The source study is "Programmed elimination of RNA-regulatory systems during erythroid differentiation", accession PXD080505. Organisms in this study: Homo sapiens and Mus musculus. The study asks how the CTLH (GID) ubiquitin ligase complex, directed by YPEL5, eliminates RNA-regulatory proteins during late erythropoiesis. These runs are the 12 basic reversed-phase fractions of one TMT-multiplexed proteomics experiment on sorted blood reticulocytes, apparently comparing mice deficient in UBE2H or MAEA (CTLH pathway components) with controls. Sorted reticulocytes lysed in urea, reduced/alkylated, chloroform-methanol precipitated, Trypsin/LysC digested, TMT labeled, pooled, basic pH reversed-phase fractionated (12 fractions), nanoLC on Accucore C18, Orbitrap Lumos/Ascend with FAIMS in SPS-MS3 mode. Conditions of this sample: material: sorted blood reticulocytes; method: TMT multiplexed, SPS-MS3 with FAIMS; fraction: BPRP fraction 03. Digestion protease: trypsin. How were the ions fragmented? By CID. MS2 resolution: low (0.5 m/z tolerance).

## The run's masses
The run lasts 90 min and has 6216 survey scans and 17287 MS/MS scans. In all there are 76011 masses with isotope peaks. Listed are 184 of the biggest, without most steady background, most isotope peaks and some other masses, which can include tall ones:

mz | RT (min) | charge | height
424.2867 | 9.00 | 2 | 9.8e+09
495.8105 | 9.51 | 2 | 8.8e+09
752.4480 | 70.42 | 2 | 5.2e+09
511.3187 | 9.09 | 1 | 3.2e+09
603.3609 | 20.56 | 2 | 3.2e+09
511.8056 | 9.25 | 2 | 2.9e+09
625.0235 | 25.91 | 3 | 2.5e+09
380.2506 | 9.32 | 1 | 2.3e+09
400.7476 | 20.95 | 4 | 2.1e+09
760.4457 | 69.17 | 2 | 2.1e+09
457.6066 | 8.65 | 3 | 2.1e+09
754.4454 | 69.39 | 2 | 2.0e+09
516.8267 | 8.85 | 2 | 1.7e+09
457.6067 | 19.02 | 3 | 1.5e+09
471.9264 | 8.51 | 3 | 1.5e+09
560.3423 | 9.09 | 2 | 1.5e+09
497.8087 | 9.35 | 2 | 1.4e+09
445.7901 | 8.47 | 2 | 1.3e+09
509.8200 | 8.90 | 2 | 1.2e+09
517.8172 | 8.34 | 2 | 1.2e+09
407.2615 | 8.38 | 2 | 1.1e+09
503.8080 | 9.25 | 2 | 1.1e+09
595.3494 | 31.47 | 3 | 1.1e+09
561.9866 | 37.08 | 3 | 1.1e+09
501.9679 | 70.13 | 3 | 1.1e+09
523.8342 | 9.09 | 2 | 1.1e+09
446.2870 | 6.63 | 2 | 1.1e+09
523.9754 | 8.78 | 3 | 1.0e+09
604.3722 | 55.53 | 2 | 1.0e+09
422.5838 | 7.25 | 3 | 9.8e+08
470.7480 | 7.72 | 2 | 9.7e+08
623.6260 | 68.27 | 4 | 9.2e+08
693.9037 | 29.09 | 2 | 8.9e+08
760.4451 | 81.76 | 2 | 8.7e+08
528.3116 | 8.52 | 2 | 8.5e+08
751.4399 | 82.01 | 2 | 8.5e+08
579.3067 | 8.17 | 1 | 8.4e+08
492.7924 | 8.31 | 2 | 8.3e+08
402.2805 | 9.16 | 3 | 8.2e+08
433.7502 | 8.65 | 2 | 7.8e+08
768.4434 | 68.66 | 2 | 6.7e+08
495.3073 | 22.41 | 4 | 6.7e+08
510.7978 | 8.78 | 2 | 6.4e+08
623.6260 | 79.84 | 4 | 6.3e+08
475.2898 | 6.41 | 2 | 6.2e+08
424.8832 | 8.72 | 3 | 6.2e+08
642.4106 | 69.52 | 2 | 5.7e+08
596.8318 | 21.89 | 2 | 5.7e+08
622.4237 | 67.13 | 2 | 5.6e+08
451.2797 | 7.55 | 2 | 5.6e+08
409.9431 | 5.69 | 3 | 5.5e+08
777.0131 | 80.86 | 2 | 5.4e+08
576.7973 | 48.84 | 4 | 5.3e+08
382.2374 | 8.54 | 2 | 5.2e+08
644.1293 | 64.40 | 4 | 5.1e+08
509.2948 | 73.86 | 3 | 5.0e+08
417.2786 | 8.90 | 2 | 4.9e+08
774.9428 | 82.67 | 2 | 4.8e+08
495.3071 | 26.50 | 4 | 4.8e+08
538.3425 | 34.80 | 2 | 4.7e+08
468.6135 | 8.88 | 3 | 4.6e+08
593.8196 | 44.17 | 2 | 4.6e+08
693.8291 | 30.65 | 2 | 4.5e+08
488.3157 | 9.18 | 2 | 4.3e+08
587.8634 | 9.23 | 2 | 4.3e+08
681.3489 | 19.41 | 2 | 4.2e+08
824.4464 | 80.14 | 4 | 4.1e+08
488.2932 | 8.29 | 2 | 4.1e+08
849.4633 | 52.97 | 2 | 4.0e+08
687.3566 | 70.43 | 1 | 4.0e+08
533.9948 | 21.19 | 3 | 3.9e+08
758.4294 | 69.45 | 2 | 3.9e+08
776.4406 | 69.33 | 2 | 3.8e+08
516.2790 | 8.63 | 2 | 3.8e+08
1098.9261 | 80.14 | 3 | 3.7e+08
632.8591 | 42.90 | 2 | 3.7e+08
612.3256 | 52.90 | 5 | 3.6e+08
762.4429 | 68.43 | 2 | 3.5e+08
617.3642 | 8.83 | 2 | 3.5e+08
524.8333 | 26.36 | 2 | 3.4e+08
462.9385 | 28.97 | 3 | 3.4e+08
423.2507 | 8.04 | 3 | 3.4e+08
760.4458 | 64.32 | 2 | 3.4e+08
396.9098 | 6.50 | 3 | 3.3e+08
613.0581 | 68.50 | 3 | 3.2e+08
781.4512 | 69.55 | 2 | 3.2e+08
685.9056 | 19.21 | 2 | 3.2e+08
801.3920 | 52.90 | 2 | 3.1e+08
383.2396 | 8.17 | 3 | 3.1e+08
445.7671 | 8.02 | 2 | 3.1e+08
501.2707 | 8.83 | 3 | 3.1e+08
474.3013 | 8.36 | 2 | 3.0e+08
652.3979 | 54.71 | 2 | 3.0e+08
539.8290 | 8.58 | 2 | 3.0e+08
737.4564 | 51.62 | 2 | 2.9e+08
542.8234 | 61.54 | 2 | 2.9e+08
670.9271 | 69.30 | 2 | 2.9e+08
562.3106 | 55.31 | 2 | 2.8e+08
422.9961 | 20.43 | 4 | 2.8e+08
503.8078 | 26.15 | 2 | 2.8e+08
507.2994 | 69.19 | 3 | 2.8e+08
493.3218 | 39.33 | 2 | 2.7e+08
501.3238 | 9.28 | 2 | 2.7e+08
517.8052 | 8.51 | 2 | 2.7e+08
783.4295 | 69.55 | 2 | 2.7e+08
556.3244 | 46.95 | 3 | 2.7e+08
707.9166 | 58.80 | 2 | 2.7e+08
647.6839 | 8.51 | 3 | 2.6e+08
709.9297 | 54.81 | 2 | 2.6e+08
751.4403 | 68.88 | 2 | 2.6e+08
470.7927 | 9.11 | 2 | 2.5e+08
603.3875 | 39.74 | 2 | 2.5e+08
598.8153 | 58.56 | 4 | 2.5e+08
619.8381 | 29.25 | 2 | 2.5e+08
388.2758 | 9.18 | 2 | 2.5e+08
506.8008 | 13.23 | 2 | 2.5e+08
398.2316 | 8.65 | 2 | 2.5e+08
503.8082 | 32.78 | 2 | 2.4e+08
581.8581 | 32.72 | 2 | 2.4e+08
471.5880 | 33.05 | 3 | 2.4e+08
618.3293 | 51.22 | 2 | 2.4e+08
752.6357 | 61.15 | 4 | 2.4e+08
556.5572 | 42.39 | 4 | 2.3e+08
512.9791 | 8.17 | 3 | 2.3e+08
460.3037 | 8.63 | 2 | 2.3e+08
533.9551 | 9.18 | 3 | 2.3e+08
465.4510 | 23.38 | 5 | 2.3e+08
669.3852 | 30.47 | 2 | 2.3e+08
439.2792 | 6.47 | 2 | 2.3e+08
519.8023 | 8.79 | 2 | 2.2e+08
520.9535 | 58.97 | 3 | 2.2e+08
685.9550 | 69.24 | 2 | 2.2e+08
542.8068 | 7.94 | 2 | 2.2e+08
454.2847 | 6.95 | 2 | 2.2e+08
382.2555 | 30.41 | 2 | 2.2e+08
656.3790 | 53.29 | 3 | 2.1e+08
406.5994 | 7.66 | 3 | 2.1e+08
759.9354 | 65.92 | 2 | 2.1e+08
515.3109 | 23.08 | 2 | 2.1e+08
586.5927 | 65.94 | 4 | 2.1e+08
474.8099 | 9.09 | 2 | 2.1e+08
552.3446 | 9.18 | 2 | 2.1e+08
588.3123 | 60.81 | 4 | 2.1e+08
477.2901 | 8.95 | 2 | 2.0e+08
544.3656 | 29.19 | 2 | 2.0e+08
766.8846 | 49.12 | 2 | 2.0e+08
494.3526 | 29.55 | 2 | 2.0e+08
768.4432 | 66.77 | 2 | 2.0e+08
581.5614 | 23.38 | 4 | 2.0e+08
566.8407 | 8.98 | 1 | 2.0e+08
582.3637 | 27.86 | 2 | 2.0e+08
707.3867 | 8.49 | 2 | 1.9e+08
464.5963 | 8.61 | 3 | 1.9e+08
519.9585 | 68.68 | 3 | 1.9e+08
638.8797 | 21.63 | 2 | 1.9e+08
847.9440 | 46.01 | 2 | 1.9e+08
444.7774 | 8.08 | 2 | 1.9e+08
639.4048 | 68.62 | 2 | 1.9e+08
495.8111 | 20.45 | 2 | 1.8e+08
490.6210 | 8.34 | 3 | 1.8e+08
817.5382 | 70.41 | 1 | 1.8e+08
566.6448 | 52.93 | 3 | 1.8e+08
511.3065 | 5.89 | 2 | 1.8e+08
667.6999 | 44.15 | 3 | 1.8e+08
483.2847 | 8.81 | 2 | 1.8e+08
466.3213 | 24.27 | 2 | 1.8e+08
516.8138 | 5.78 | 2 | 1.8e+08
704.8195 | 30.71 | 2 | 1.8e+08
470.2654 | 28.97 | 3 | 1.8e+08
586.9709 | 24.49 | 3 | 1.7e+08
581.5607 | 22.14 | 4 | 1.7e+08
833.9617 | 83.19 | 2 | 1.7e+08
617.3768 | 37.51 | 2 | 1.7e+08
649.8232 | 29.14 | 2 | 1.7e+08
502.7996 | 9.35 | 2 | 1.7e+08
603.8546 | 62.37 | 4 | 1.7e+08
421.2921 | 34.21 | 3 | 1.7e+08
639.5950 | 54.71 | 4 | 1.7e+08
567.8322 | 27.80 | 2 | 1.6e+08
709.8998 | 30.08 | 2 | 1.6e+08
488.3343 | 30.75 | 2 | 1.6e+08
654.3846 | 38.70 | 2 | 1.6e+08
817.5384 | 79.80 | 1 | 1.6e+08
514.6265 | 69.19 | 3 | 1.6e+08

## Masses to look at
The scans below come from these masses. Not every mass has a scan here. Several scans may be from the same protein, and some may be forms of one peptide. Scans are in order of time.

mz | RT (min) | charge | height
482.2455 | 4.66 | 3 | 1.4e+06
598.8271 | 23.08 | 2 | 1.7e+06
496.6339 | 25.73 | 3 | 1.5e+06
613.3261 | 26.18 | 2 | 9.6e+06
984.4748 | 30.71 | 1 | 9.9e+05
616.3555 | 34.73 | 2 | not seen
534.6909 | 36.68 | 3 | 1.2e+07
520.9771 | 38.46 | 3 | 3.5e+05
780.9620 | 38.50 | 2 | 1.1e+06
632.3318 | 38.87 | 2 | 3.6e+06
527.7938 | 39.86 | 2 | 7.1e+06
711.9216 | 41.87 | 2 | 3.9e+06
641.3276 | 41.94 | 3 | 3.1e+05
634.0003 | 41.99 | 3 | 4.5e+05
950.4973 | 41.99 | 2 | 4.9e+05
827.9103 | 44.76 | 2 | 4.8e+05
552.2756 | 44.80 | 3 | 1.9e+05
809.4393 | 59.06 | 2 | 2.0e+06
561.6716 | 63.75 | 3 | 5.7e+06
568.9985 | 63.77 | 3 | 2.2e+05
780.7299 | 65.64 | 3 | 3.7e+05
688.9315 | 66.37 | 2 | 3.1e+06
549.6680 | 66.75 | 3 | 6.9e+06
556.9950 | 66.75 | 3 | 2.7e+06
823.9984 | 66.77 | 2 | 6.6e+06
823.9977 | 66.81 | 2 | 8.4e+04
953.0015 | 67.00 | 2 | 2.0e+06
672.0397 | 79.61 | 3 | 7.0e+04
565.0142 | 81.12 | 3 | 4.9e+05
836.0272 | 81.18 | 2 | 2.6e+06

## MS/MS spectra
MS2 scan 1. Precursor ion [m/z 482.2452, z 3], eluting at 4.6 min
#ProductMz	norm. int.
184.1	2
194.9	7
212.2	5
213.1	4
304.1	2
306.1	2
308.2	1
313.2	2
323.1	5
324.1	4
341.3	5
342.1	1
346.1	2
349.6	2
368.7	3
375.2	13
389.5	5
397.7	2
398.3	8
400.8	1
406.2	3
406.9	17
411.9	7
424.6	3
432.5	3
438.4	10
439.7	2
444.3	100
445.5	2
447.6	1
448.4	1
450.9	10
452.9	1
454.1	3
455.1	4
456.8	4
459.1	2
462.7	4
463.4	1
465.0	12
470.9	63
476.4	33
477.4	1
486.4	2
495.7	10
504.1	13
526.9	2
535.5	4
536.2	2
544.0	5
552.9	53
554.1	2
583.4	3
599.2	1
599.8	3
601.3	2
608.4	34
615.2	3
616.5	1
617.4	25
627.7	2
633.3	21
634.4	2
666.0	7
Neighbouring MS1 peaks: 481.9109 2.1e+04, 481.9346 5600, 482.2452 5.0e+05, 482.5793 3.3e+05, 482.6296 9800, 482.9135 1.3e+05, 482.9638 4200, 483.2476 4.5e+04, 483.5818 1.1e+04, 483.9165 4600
Best match: NPENK(+229.16)EEAER, 99%
Fragment assignments:
212.2 b2
313.2 a3
341.3 b3
375.2 y3
406.9 b5²⁺
444.3 y9³⁺
455.1 b4
476.4 precursor-H2O³⁺
495.7 y6²⁺
504.1 y4
552.9 y7²⁺
608.4 y8-H2O²⁺
617.4 y8²⁺
633.3 y5
634.4 y5 M+1
666.0 y9²⁺

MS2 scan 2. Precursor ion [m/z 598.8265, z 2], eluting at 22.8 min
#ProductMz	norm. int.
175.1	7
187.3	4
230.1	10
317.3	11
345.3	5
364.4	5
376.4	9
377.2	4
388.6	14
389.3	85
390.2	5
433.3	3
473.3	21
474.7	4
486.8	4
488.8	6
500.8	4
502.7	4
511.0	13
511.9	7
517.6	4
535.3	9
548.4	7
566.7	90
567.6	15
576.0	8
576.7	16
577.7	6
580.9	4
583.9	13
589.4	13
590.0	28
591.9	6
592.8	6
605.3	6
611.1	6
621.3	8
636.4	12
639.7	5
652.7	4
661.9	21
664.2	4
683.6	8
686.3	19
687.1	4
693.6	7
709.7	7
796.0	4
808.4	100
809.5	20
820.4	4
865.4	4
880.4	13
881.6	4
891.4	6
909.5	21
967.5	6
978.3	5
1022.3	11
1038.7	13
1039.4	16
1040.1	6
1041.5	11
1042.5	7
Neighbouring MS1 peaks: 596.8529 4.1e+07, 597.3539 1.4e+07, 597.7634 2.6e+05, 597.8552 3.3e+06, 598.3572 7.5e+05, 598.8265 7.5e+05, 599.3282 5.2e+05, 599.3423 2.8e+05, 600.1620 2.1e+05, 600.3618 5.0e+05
Best match: (+229.16)-SAFTGDTLR, 99%
Fragment assignments:
175.1 y1
317.3 b1
389.3 y3
390.2 y3 M+1
535.3 b3
590.0 precursor-H2O²⁺
636.4 b4
808.4 b6
809.5 y7
880.4 y8
881.6 y8 M+1
891.4 b7-H2O
909.5 b7

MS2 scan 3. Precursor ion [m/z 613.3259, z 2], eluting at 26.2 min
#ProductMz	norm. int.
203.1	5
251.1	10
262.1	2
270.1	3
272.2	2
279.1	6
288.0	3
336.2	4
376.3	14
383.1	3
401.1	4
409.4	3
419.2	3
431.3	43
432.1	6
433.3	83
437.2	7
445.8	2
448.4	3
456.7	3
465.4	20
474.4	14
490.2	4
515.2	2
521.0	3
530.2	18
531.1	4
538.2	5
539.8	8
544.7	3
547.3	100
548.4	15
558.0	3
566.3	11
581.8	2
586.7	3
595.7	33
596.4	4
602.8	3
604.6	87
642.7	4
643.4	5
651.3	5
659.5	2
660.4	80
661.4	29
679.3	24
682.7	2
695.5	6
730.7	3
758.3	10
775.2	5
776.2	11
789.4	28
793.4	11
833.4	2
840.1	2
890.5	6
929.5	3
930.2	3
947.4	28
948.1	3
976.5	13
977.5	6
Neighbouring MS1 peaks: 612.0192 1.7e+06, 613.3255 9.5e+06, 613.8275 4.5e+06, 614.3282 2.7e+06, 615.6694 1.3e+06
Best match: FMGTELNGK(+229.16), 99%
Fragment assignments:
251.1 a2
279.1 b2
336.2 b3
376.3 y1
419.2 b4-H2O
433.3 y2
437.2 b4
445.8 y6²⁺
465.4 y7-H2O²⁺
474.4 y7²⁺
538.2 a5
539.8 y8²⁺
547.3 y3
548.4 y3 M+1
566.3 b5
604.6 precursor-H2O²⁺
643.4 y4-NH3
651.3 a6
660.4 y4
661.4 y4 M+1
679.3 b6
789.4 y5
793.4 b7
833.4 b8-NH3
890.5 y6
929.5 y7-H2O

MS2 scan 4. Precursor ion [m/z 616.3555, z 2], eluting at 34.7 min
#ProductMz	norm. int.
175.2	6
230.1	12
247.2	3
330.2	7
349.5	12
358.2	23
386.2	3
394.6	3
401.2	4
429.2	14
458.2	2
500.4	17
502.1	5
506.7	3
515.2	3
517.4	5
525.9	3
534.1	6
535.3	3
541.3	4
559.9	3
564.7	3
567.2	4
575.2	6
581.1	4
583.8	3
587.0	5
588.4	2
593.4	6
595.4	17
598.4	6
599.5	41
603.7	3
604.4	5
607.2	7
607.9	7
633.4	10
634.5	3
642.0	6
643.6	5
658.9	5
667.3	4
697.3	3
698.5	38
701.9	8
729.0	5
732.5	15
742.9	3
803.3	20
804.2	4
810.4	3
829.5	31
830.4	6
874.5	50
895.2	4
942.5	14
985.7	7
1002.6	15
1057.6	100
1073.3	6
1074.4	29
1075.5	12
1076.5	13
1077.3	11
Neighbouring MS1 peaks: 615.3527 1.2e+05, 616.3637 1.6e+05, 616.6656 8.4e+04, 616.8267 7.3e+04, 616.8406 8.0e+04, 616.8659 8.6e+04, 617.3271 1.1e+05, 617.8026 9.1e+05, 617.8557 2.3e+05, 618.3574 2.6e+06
Best match: (+229.16)-QAAVVMLDR, 99%
Fragment assignments:
175.2 y1
330.2 a1
358.2 b1
386.2 y3-NH3
429.2 b2
500.4 b3
517.4 y4-NH3
599.5 b4
633.4 y5
634.5 y5 M+1
698.5 b5
732.5 y6
803.3 y7
804.2 y7 M+1
829.5 b6
830.4 b6 M+1
874.5 y8
942.5 b7
1057.6 b8

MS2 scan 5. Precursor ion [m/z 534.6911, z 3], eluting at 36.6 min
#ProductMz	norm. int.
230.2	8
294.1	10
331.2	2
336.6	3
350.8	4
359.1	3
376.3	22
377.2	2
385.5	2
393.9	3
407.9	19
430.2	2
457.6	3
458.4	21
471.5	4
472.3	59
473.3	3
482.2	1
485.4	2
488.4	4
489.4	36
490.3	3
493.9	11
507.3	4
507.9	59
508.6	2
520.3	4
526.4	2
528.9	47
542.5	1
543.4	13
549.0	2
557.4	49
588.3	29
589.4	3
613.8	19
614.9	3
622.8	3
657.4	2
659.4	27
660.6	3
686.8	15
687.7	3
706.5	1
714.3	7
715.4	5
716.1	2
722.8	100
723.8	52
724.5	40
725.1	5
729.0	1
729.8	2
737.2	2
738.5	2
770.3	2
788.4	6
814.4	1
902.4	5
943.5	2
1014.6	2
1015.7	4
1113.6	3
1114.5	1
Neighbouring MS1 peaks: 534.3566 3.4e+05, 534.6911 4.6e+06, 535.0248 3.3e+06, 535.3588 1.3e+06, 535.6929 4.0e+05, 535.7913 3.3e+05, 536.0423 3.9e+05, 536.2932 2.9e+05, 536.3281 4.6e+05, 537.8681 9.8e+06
Best match: (+229.16)-K(+229.16)LNEAVIK(+229.16), 99%
Fragment assignments:
294.1 b1²⁺
350.8 b2²⁺
359.1 y1-NH3
376.3 y1
377.2 y1 M+1
407.9 b3²⁺
472.3 b4²⁺
489.4 y2
490.3 y2 M+1
507.9 b5²⁺
528.9 precursor-H2O³⁺
557.4 b6²⁺
588.3 y3
589.4 y3 M+1
613.8 b7²⁺
659.4 y4
660.6 y4 M+1
788.4 y5
902.4 y6
943.5 b4
1014.6 b5
1015.7 y7
1113.6 b6
1114.5 b6 M+1

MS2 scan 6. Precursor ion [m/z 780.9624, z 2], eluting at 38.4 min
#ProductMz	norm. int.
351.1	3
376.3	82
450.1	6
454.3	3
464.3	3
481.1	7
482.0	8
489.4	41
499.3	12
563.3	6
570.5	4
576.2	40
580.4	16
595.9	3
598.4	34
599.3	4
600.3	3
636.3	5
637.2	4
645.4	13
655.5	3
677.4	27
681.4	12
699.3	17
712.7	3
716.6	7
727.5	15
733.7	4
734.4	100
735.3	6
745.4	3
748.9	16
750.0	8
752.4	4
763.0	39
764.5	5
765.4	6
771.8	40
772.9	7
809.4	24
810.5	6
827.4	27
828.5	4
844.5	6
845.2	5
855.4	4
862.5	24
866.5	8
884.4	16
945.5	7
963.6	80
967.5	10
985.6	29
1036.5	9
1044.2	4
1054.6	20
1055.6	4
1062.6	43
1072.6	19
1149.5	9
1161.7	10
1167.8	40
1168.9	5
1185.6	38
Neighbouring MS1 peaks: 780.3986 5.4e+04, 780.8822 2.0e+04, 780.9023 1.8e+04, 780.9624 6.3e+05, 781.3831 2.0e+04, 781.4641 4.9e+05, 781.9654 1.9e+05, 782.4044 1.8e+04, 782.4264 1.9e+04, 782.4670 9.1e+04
Best match: GTIQVVTQGTSLK(+229.16), 99%
Fragment assignments:
376.3 y1
489.4 y2
499.3 b5
576.2 y3
580.4 b6-H2O
598.4 b6
599.3 b6 M+1
645.4 y10²⁺
677.4 y4
681.4 b7-H2O
699.3 b7
734.4 y5
735.3 y5 M+1
771.8 precursor-H2O²⁺
809.4 b8-H2O
827.4 b8
828.5 b8 M+1
844.5 y6-H2O
862.5 y6
866.5 b9-H2O
884.4 b9
945.5 y7-H2O
963.6 y7
967.5 b10-H2O
985.6 b10
1054.6 b11-H2O
1062.6 y8
1072.6 b11
1161.7 y9
1185.6 b12

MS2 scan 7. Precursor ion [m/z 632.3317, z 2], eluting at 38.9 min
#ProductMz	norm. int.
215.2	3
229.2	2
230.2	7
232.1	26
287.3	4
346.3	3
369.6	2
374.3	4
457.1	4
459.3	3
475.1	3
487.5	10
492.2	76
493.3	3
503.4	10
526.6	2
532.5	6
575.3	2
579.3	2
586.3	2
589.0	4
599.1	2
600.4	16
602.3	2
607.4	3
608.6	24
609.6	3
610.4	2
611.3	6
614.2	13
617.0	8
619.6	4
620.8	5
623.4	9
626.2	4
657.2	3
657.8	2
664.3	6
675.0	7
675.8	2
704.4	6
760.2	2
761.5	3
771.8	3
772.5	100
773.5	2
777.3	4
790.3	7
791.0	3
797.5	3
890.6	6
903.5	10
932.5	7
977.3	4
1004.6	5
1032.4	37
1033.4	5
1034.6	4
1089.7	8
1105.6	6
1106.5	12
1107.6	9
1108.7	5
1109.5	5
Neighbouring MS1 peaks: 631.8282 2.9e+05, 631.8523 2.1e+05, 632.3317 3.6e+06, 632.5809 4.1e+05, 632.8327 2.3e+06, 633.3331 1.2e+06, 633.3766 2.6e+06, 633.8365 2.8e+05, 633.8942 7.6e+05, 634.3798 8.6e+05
Best match: (+229.16)-GSLLGDMEGR, 99%
Fragment assignments:
215.2 y2-NH3
232.1 y2
287.3 b1
346.3 a2
374.3 b2
459.3 a3
487.5 b3
492.2 y4
493.3 y4 M+1
600.4 b4
607.4 y5
623.4 precursor-H2O²⁺
664.3 y6
772.5 b6
773.5 b6 M+1
777.3 y7
890.6 y8
903.5 b7
1004.6 a8
1032.4 b8
1033.4 b8 M+1
1089.7 b9

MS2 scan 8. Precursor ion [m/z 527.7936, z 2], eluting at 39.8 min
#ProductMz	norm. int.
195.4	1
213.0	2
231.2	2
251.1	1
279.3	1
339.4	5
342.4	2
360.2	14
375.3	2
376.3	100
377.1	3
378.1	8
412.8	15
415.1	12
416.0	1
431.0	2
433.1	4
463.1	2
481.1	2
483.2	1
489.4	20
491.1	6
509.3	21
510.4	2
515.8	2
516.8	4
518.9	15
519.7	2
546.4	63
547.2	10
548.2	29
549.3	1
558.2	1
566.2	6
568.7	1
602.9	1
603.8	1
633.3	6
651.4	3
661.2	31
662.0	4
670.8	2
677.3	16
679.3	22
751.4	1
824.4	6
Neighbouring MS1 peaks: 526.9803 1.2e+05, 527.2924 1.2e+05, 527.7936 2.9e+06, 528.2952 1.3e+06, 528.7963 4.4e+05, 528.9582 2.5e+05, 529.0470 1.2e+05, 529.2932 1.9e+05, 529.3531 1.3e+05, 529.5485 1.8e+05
Best match: ETFMGLK(+229.16), 99%
Fragment assignments:
213.0 b2-H2O
339.4 y4²⁺
360.2 b3-H2O
376.3 y1
377.1 y1 M+1
378.1 b3
412.8 y5²⁺
481.1 a4
489.4 y2
491.1 b4-H2O
509.3 b4
510.4 b4 M+1
518.9 precursor-H2O²⁺
546.4 y3
547.2 y3 M+1
548.2 b5-H2O
549.3 b5-H2O M+1
566.2 b5
661.2 b6-H2O
662.0 b6-H2O M+1
677.3 y4
679.3 b6
824.4 y5

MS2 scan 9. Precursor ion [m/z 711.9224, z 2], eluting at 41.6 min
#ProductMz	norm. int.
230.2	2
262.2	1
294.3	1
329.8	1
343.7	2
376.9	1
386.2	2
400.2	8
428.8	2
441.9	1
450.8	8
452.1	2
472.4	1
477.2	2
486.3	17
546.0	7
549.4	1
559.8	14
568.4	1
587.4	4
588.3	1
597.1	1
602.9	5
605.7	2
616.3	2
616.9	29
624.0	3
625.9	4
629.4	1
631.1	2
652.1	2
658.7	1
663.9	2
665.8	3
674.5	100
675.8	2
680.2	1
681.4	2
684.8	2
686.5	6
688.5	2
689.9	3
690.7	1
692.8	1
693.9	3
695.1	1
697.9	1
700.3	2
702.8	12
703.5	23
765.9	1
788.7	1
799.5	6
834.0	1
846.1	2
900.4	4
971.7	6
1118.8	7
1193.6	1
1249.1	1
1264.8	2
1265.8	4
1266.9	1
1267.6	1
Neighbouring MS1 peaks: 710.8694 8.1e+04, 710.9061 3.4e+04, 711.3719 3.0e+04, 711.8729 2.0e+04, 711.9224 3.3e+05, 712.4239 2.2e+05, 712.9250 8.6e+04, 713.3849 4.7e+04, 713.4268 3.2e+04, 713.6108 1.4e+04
Best match: no confident match

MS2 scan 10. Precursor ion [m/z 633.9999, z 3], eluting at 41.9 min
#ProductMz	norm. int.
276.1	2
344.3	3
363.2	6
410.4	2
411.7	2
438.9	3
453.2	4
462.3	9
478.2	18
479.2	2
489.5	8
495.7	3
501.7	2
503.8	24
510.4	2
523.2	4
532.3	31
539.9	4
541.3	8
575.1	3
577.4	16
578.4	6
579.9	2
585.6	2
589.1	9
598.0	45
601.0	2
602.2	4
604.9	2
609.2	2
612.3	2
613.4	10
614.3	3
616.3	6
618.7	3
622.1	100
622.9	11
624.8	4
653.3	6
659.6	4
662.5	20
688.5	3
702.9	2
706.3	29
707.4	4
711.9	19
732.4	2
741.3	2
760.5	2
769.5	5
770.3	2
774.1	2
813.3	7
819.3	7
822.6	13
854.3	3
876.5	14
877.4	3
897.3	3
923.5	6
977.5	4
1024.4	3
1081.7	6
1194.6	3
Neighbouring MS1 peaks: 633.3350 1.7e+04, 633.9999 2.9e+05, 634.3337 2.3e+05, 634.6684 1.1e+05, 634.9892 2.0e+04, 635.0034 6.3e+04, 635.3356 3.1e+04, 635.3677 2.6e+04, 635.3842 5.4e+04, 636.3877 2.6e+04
Best match: (+229.16)-ITASGYTTGIEVDSTR, 99%
Fragment assignments:
276.1 y2
363.2 y3
438.9 y8²⁺
462.3 b7²⁺
478.2 y4
479.2 y4 M+1
489.5 y9²⁺
503.8 b8-H2O²⁺
532.3 b9-H2O²⁺
539.9 y10²⁺
541.3 b9²⁺
577.4 y5
578.4 y5 M+1
589.1 b10-H2O²⁺
598.0 b10²⁺
659.6 b5
662.5 b11²⁺
706.3 y6
707.4 y6 M+1
711.9 b12²⁺
769.5 b13²⁺
819.3 y7
822.6 b6
876.5 y8
877.4 y8 M+1
923.5 b7
977.5 y9
1081.7 b9
1194.6 b10

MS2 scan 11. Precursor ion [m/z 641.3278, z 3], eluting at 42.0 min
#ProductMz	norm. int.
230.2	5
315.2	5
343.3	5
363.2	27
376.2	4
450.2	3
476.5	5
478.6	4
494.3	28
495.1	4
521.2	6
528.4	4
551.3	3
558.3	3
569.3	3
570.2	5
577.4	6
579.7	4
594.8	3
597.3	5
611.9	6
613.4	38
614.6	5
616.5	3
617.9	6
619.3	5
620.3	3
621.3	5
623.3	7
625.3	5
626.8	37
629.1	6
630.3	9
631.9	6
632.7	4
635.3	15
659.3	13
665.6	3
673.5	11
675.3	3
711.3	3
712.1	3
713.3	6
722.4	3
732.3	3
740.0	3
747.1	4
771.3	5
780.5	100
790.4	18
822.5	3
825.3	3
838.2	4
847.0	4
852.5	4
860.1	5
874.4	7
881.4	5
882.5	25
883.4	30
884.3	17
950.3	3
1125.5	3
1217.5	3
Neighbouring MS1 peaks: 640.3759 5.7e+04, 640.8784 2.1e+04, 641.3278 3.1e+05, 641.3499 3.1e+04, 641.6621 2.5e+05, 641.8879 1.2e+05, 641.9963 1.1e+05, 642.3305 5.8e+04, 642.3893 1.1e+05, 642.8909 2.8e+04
Against scan 10, the neutral mass is about 21.98 Da heavier. Shared peaks include that scan's b5, b6, y3 and y5. Shifted by that mass, divided by the ion's charge: scan 10's b11²⁺ to 673.5, b13²⁺ to 780.5.
Best match: (+229.16)-ITASGYTTGIEVDSTR and a sodium ion in place of a proton (+21.982 Da), position not fixed by the fragments, 90%
Fragment assignments:
315.2 a1
343.3 b1
363.2 y3
577.4 y5
635.3 precursor-H2O³⁺
659.3 b5
673.5 b11²⁺
711.3 y6-NH3
740.0 y14²⁺
780.5 b13²⁺
790.4 y15²⁺
822.5 b6

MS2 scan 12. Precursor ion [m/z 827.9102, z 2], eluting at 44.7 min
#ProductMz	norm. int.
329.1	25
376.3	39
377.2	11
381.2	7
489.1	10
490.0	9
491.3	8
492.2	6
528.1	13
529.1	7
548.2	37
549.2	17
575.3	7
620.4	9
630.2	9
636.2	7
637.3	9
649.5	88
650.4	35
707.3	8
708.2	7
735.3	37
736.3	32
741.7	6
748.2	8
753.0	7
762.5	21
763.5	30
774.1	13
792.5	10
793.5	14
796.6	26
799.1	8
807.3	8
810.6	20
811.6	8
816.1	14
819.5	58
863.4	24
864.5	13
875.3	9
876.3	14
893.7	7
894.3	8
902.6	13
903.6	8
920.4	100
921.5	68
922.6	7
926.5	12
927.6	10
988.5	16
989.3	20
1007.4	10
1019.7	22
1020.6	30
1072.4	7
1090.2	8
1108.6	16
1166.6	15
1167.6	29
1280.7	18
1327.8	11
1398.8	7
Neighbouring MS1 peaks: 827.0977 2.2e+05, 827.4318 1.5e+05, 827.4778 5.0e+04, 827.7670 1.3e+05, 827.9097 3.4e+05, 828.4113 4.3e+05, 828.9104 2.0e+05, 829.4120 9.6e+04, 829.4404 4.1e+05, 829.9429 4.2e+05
Best match: C(+57.02)PAC(+57.02)FVGTITGDK(+229.16), 99%
Fragment assignments:
329.1 b3
376.3 y1
377.2 y1 M+1
489.1 b4
491.3 y2
548.2 y3
549.2 y3 M+1
636.2 b5
649.5 y4
650.4 y4 M+1
707.3 a6
735.3 b6
748.2 y12²⁺
762.5 y5
792.5 b7
863.4 y6
864.5 y6 M+1
875.3 b8-H2O
902.6 y7-H2O
903.6 y7-H2O M+1
920.4 y7
921.5 y7 M+1
988.5 b9-H2O
1019.7 y8
1166.6 y9

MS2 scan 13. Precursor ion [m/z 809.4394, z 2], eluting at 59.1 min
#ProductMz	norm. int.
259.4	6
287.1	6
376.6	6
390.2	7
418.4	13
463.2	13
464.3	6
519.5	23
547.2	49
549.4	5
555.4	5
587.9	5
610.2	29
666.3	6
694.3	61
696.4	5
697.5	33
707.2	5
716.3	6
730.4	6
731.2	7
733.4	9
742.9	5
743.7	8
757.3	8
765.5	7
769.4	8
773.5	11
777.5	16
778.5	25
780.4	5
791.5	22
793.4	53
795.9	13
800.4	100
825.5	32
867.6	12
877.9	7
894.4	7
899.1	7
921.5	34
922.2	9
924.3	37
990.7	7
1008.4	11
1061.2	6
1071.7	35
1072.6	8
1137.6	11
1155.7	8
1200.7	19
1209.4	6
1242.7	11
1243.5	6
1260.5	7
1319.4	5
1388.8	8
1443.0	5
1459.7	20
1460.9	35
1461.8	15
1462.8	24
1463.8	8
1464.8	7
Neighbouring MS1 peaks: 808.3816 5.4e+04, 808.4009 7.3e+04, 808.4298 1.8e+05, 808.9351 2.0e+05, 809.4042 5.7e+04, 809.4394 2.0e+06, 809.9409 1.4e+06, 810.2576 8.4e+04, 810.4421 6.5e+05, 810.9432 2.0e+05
Best match: (+229.16)-GMEFVQSFSK(+229.16), 99%
Fragment assignments:
259.4 a1
287.1 b1
390.2 a2
418.4 b2
463.2 y2
519.5 a3
547.2 b3
610.2 y3
694.3 b4
697.5 y4
765.5 a5
793.4 b5
800.4 precursor-H2O²⁺
825.5 y5
921.5 b6
924.3 y6
1008.4 b7
1071.7 y7
1072.6 y7 M+1
1137.6 b8-H2O
1155.7 b8
1200.7 y8
1242.7 b9

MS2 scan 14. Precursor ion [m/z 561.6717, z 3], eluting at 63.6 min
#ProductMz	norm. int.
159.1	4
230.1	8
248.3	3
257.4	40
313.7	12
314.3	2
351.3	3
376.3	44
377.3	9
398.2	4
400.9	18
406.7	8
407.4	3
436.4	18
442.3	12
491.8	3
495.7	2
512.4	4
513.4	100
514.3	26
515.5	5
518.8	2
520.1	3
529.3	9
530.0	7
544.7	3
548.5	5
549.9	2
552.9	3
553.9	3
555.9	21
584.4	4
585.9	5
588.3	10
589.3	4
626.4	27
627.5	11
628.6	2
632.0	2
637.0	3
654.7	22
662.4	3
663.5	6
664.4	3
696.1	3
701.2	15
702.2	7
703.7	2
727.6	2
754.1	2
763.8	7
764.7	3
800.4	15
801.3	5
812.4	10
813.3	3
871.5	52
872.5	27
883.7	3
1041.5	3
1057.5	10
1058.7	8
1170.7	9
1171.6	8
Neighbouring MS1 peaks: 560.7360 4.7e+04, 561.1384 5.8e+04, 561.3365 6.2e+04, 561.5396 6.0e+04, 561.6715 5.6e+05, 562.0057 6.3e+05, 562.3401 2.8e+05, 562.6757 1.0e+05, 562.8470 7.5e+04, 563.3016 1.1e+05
Best match: (+229.16)-QTELVAWLHK(+229.16), 99%
Fragment assignments:
159.1 imm W
257.4 y2²⁺
313.7 y3²⁺
376.3 y1
377.3 y1 M+1
400.9 b5²⁺
406.7 y4²⁺
436.4 b6²⁺
442.3 y5²⁺
491.8 y6²⁺
513.4 y2
514.3 y2 M+1
529.3 b7²⁺
548.5 y7²⁺
555.9 precursor-H2O³⁺
585.9 b8²⁺
588.3 b3
589.3 b3 M+1
626.4 y3
627.5 y3 M+1
663.5 y9²⁺
800.4 b5
801.3 b5 M+1
812.4 y4
813.3 y4 M+1
871.5 b6
872.5 b6 M+1
1057.5 b7
1058.7 b7 M+1
1170.7 b8
1171.6 b8 M+1

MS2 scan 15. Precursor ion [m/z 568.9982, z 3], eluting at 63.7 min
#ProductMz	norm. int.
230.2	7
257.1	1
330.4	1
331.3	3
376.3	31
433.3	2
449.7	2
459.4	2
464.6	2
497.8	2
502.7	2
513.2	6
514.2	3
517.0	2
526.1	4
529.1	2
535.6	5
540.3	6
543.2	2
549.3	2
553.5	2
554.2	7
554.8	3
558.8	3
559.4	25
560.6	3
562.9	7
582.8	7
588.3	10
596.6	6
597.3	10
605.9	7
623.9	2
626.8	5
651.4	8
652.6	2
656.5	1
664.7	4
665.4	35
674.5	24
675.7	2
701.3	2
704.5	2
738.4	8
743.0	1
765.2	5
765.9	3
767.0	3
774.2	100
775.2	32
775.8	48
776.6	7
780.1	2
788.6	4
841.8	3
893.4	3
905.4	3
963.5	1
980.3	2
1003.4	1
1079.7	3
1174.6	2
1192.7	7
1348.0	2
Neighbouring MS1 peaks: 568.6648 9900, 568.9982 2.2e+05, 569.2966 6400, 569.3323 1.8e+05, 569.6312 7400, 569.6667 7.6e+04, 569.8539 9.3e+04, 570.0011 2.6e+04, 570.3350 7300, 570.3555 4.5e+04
Best match: no peptide assigned

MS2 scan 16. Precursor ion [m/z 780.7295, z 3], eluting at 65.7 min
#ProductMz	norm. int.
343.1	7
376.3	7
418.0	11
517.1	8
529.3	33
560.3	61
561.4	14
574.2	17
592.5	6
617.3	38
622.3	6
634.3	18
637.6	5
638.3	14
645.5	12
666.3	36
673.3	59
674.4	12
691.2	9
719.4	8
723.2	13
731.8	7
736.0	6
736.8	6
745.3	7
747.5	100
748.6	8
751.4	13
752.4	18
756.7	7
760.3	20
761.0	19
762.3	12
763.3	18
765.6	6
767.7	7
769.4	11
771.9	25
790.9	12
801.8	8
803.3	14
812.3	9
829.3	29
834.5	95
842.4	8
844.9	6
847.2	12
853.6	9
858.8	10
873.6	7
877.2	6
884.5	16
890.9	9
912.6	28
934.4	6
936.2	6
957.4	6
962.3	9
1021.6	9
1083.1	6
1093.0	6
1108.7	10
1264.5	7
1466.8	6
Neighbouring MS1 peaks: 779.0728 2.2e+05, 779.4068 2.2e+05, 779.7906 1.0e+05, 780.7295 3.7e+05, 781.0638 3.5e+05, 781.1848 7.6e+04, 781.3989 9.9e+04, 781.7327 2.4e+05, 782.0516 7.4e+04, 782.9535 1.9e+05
Best match: (+42.01)-M(+15.99)DLVGVSSPEPGPAAAWGPSK(+229.16), 99%
Fragment assignments:
376.3 y1
418.0 b3
517.1 b4
560.3 y3
561.4 y3 M+1
574.2 b5
617.3 y4
634.3 y11²⁺
673.3 b6
674.4 b6 M+1
747.5 y13²⁺
760.3 b7
769.4 b16²⁺
790.9 y14²⁺
803.3 y5
829.3 b8-H2O
834.5 y15²⁺
853.6 b17-H2O²⁺
890.9 b18²⁺
912.6 y17²⁺
962.3 y18²⁺
1466.8 b15

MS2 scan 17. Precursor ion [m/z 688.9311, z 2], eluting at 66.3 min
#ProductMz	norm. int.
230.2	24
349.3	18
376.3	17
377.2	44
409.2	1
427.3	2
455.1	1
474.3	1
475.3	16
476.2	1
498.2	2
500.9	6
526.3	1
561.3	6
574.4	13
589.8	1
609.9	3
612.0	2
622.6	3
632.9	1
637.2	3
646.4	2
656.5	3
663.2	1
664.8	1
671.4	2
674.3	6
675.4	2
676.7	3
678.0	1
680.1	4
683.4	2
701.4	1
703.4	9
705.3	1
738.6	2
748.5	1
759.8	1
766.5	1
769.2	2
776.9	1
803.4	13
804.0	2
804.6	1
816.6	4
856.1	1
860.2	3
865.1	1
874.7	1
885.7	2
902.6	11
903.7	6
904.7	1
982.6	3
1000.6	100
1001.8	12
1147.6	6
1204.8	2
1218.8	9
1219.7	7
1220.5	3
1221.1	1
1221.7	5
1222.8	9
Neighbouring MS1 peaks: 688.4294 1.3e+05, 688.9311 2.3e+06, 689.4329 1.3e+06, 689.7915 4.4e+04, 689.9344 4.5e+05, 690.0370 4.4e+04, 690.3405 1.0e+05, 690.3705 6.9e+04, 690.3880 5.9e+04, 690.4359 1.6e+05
Best match: (+229.16)-FPSIEVVK(+229.16), 99%
Fragment assignments:
349.3 a1
376.3 y1
377.2 b1
475.3 y2
476.2 y2 M+1
500.9 y7²⁺
561.3 b3
574.4 y3
656.5 b4-H2O
674.3 b4
675.4 b4 M+1
680.1 precursor-H2O²⁺
703.4 y4
803.4 b5
816.6 y5
902.6 b6
982.6 y7-H2O
1000.6 y7
1001.8 y7 M+1

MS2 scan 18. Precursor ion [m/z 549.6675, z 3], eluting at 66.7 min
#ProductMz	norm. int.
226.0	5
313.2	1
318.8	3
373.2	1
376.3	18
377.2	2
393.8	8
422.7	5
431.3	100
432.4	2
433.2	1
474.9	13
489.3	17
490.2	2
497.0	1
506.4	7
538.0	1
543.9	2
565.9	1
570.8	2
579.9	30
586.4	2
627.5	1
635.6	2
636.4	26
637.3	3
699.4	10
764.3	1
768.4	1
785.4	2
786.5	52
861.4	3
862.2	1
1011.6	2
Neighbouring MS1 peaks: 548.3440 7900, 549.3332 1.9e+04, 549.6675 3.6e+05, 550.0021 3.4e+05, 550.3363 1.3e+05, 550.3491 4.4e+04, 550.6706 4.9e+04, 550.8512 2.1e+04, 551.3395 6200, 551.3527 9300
Best match: (+229.16)-LDQISPQFIK(+229.16), 99%
Fragment assignments:
318.8 y3²⁺
376.3 y1
377.2 y1 M+1
393.8 b5²⁺
431.3 y5²⁺
474.9 y6²⁺
489.3 y2
490.2 y2 M+1
506.4 b7²⁺
579.9 b8²⁺
636.4 y3
637.3 y3 M+1
699.4 b4
786.5 b5
1011.6 b7

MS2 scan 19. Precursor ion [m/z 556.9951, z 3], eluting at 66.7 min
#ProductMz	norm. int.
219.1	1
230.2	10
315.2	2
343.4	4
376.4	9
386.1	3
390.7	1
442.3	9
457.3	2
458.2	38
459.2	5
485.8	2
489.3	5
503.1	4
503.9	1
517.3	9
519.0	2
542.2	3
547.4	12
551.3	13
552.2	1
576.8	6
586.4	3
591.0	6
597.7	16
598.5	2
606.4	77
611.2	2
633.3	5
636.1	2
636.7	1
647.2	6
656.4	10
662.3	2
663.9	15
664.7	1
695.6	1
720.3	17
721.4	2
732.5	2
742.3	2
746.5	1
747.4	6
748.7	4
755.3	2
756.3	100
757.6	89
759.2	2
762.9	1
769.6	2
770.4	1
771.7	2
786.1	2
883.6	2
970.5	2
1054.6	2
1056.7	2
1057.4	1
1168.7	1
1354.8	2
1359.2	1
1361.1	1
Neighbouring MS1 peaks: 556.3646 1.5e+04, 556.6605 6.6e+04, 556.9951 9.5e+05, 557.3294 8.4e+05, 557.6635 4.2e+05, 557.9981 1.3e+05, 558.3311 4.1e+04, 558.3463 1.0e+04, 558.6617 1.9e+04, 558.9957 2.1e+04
Best match: not identified

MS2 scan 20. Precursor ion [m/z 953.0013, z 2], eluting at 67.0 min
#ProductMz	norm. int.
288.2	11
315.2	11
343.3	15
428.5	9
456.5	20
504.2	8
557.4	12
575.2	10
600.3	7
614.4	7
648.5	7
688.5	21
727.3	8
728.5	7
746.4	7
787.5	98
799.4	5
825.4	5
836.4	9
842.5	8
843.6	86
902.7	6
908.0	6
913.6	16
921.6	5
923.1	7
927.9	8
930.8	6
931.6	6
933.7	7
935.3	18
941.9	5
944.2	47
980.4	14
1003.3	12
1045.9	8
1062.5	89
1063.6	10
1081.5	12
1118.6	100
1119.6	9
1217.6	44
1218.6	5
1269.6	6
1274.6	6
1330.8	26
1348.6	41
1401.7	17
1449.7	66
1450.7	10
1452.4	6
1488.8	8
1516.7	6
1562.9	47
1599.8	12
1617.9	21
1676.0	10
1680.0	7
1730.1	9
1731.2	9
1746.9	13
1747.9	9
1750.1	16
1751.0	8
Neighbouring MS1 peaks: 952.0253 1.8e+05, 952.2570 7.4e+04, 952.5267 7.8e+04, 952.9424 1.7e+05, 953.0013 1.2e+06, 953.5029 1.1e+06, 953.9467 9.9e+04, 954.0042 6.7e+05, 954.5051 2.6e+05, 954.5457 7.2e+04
Best match: (+229.16)-LLTGNDC(+57.02)DVLASELR, 99%
Fragment assignments:
288.2 y2
315.2 a1
343.3 b1
428.5 a2
456.5 b2
504.2 y4
557.4 b3
575.2 y5
614.4 b4
688.5 y6
728.5 b5
787.5 y7
825.4 b6-H2O
843.6 b6
902.7 y8
944.2 precursor-H2O²⁺
1062.5 y9
1063.6 y9 M+1
1118.6 b8
1119.6 b8 M+1
1217.6 b9
1218.6 b9 M+1
1274.6 y11-NH3
1330.8 b10
1348.6 y12
1401.7 b11
1449.7 y13
1450.7 y13 M+1
1488.8 b12
1562.9 y14
1599.8 b13-H2O
1617.9 b13

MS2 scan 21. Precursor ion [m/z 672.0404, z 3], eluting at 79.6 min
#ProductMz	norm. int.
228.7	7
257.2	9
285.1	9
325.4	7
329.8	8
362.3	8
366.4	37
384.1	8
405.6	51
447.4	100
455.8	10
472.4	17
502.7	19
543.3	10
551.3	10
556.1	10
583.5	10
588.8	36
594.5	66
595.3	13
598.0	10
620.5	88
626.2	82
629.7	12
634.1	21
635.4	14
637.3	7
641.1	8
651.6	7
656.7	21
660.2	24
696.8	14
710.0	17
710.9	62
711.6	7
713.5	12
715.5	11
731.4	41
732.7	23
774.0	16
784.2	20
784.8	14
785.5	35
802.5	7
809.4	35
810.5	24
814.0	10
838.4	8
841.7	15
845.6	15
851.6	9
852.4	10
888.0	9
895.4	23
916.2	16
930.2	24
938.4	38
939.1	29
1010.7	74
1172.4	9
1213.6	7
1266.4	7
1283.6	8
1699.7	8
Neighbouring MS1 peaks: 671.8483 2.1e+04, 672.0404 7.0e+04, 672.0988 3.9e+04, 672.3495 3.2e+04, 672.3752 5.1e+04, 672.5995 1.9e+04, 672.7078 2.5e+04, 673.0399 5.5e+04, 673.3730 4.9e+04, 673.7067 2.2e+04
Best match: (+229.16)-LLEFYDTTAHFAK(+229.16), 99%
Fragment assignments:
228.7 b2²⁺
366.4 y4²⁺
447.4 y2
502.7 y7²⁺
594.5 y3
595.3 y3 M+1
598.0 b8-H2O²⁺
710.9 b10²⁺
713.5 y4-H2O
715.5 y10²⁺
731.4 y4
732.7 b4
784.8 b11²⁺
785.5 y5-NH3
802.5 y5
895.4 b5
1010.7 b6
1283.6 b9

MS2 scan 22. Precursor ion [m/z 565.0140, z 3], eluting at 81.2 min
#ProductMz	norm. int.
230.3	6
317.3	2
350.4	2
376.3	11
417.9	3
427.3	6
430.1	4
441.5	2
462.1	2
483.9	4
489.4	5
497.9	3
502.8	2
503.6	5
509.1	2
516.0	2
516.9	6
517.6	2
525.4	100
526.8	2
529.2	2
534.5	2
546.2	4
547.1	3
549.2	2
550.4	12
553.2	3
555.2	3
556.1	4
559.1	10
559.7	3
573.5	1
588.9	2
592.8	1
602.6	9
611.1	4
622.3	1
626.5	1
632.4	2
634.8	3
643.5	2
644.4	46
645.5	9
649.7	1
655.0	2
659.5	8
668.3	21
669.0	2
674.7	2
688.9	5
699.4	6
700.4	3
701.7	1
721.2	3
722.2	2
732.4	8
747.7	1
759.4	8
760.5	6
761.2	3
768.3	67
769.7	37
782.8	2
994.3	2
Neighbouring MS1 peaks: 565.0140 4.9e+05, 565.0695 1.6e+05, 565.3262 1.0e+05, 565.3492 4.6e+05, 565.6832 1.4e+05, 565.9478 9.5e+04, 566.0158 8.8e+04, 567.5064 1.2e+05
Best match: unknown

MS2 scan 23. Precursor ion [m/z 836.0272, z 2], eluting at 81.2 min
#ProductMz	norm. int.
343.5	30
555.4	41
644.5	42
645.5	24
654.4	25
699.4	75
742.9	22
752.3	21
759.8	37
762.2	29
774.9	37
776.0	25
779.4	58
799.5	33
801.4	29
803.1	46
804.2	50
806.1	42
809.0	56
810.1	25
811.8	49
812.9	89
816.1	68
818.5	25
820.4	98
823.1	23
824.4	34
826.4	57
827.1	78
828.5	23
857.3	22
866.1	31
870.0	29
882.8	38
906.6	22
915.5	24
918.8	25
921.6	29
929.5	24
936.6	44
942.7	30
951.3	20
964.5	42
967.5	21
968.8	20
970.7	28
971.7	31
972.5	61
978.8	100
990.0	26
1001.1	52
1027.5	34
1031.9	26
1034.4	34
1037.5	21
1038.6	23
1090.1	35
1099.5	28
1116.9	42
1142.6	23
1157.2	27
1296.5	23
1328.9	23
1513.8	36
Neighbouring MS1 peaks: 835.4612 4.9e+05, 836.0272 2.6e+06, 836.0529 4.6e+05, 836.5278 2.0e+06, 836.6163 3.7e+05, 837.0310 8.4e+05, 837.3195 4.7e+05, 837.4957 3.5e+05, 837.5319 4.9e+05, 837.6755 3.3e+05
Best match: (+229.16)-SLVDNTLPLLK(+229.16), 85%; else other, 15%
Fragment assignments:
644.5 b4
699.4 y4
812.9 y5
827.1 precursor-H2O²⁺
972.5 b7
1027.5 y7
1142.6 y8

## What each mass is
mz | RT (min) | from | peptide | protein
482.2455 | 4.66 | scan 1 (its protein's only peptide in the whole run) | NPENK(+229.16)EEAER | Dnajb6 (or a close relative) (rests on one peptide)
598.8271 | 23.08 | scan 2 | (+229.16)-SAFTGDTLR | Rnf213
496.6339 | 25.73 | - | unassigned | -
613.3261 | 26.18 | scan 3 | FMGTELNGK(+229.16) | Phgdh
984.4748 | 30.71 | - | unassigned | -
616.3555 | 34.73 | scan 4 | (+229.16)-QAAVVMLDR | Rnf213
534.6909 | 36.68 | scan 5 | (+229.16)-K(+229.16)LNEAVIK(+229.16) | Rnf213
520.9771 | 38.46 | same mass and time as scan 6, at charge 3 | GTIQVVTQGTSLK(+229.16) | Phgdh
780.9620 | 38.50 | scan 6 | GTIQVVTQGTSLK(+229.16) | Phgdh
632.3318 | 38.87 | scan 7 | (+229.16)-GSLLGDMEGR | Rnf213
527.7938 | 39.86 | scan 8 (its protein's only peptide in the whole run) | ETFMGLK(+229.16) | Casp3 (rests on one peptide)
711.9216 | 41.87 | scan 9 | unassigned | -
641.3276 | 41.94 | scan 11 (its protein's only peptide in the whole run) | (+229.16)-ITASGYTTGIEVDSTR with a sodium ion in place of a proton (+21.982 Da); the site is not settled | Dtx3l (rests on one peptide)
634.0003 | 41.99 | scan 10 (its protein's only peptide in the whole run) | (+229.16)-ITASGYTTGIEVDSTR | Dtx3l (rests on one peptide)
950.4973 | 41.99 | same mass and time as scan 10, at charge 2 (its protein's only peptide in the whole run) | (+229.16)-ITASGYTTGIEVDSTR | Dtx3l (rests on one peptide)
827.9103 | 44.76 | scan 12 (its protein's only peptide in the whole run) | C(+57.02)PAC(+57.02)FVGTITGDK(+229.16) | Pfas (rests on one peptide)
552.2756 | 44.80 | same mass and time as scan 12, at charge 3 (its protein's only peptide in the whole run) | C(+57.02)PAC(+57.02)FVGTITGDK(+229.16) | Pfas (rests on one peptide)
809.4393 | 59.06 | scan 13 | (+229.16)-GMEFVQSFSK(+229.16) | Rnf213
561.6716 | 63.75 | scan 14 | (+229.16)-QTELVAWLHK(+229.16) | Rnf213
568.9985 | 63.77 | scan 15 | unassigned | -
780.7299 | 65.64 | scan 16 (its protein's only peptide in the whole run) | (+42.01)-M(+15.99)DLVGVSSPEPGPAAAWGPSK(+229.16) | Riok3 (rests on one peptide)
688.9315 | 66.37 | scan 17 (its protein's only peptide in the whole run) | (+229.16)-FPSIEVVK(+229.16) | Tifa (rests on one peptide)
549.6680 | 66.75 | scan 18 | (+229.16)-LDQISPQFIK(+229.16) | Rnf213
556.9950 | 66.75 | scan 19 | unassigned | -
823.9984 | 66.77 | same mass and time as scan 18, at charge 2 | (+229.16)-LDQISPQFIK(+229.16) | Rnf213
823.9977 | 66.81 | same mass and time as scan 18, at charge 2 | (+229.16)-LDQISPQFIK(+229.16) | Rnf213
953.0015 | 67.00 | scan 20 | (+229.16)-LLTGNDC(+57.02)DVLASELR | Rnf213
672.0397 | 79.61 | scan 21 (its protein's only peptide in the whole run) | (+229.16)-LLEFYDTTAHFAK(+229.16) | Cog7 (rests on one peptide)
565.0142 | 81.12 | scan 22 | unassigned | -
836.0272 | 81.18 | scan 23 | (+229.16)-SLVDNTLPLLK(+229.16) | Rnf213

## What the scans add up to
- Scans 2, 4, 5, 7, 13, 14, 18, 20 and 23: 9 peptides of E3 ubiquitin-protein ligase RNF213 (Rnf213, E9Q555). These scans cover residues 500-508, 928-937, 1167-1174, 1356-1365, 1387-1396, 2198-2206, 3283-3297, 4237-4246 and 4367-4377 of its 5148 residues.
- Scans 3 and 6: 2 peptides of D-3-phosphoglycerate dehydrogenase (Phgdh, Q61753). These scans cover residues 138-146 and 352-364 of its 533 residues.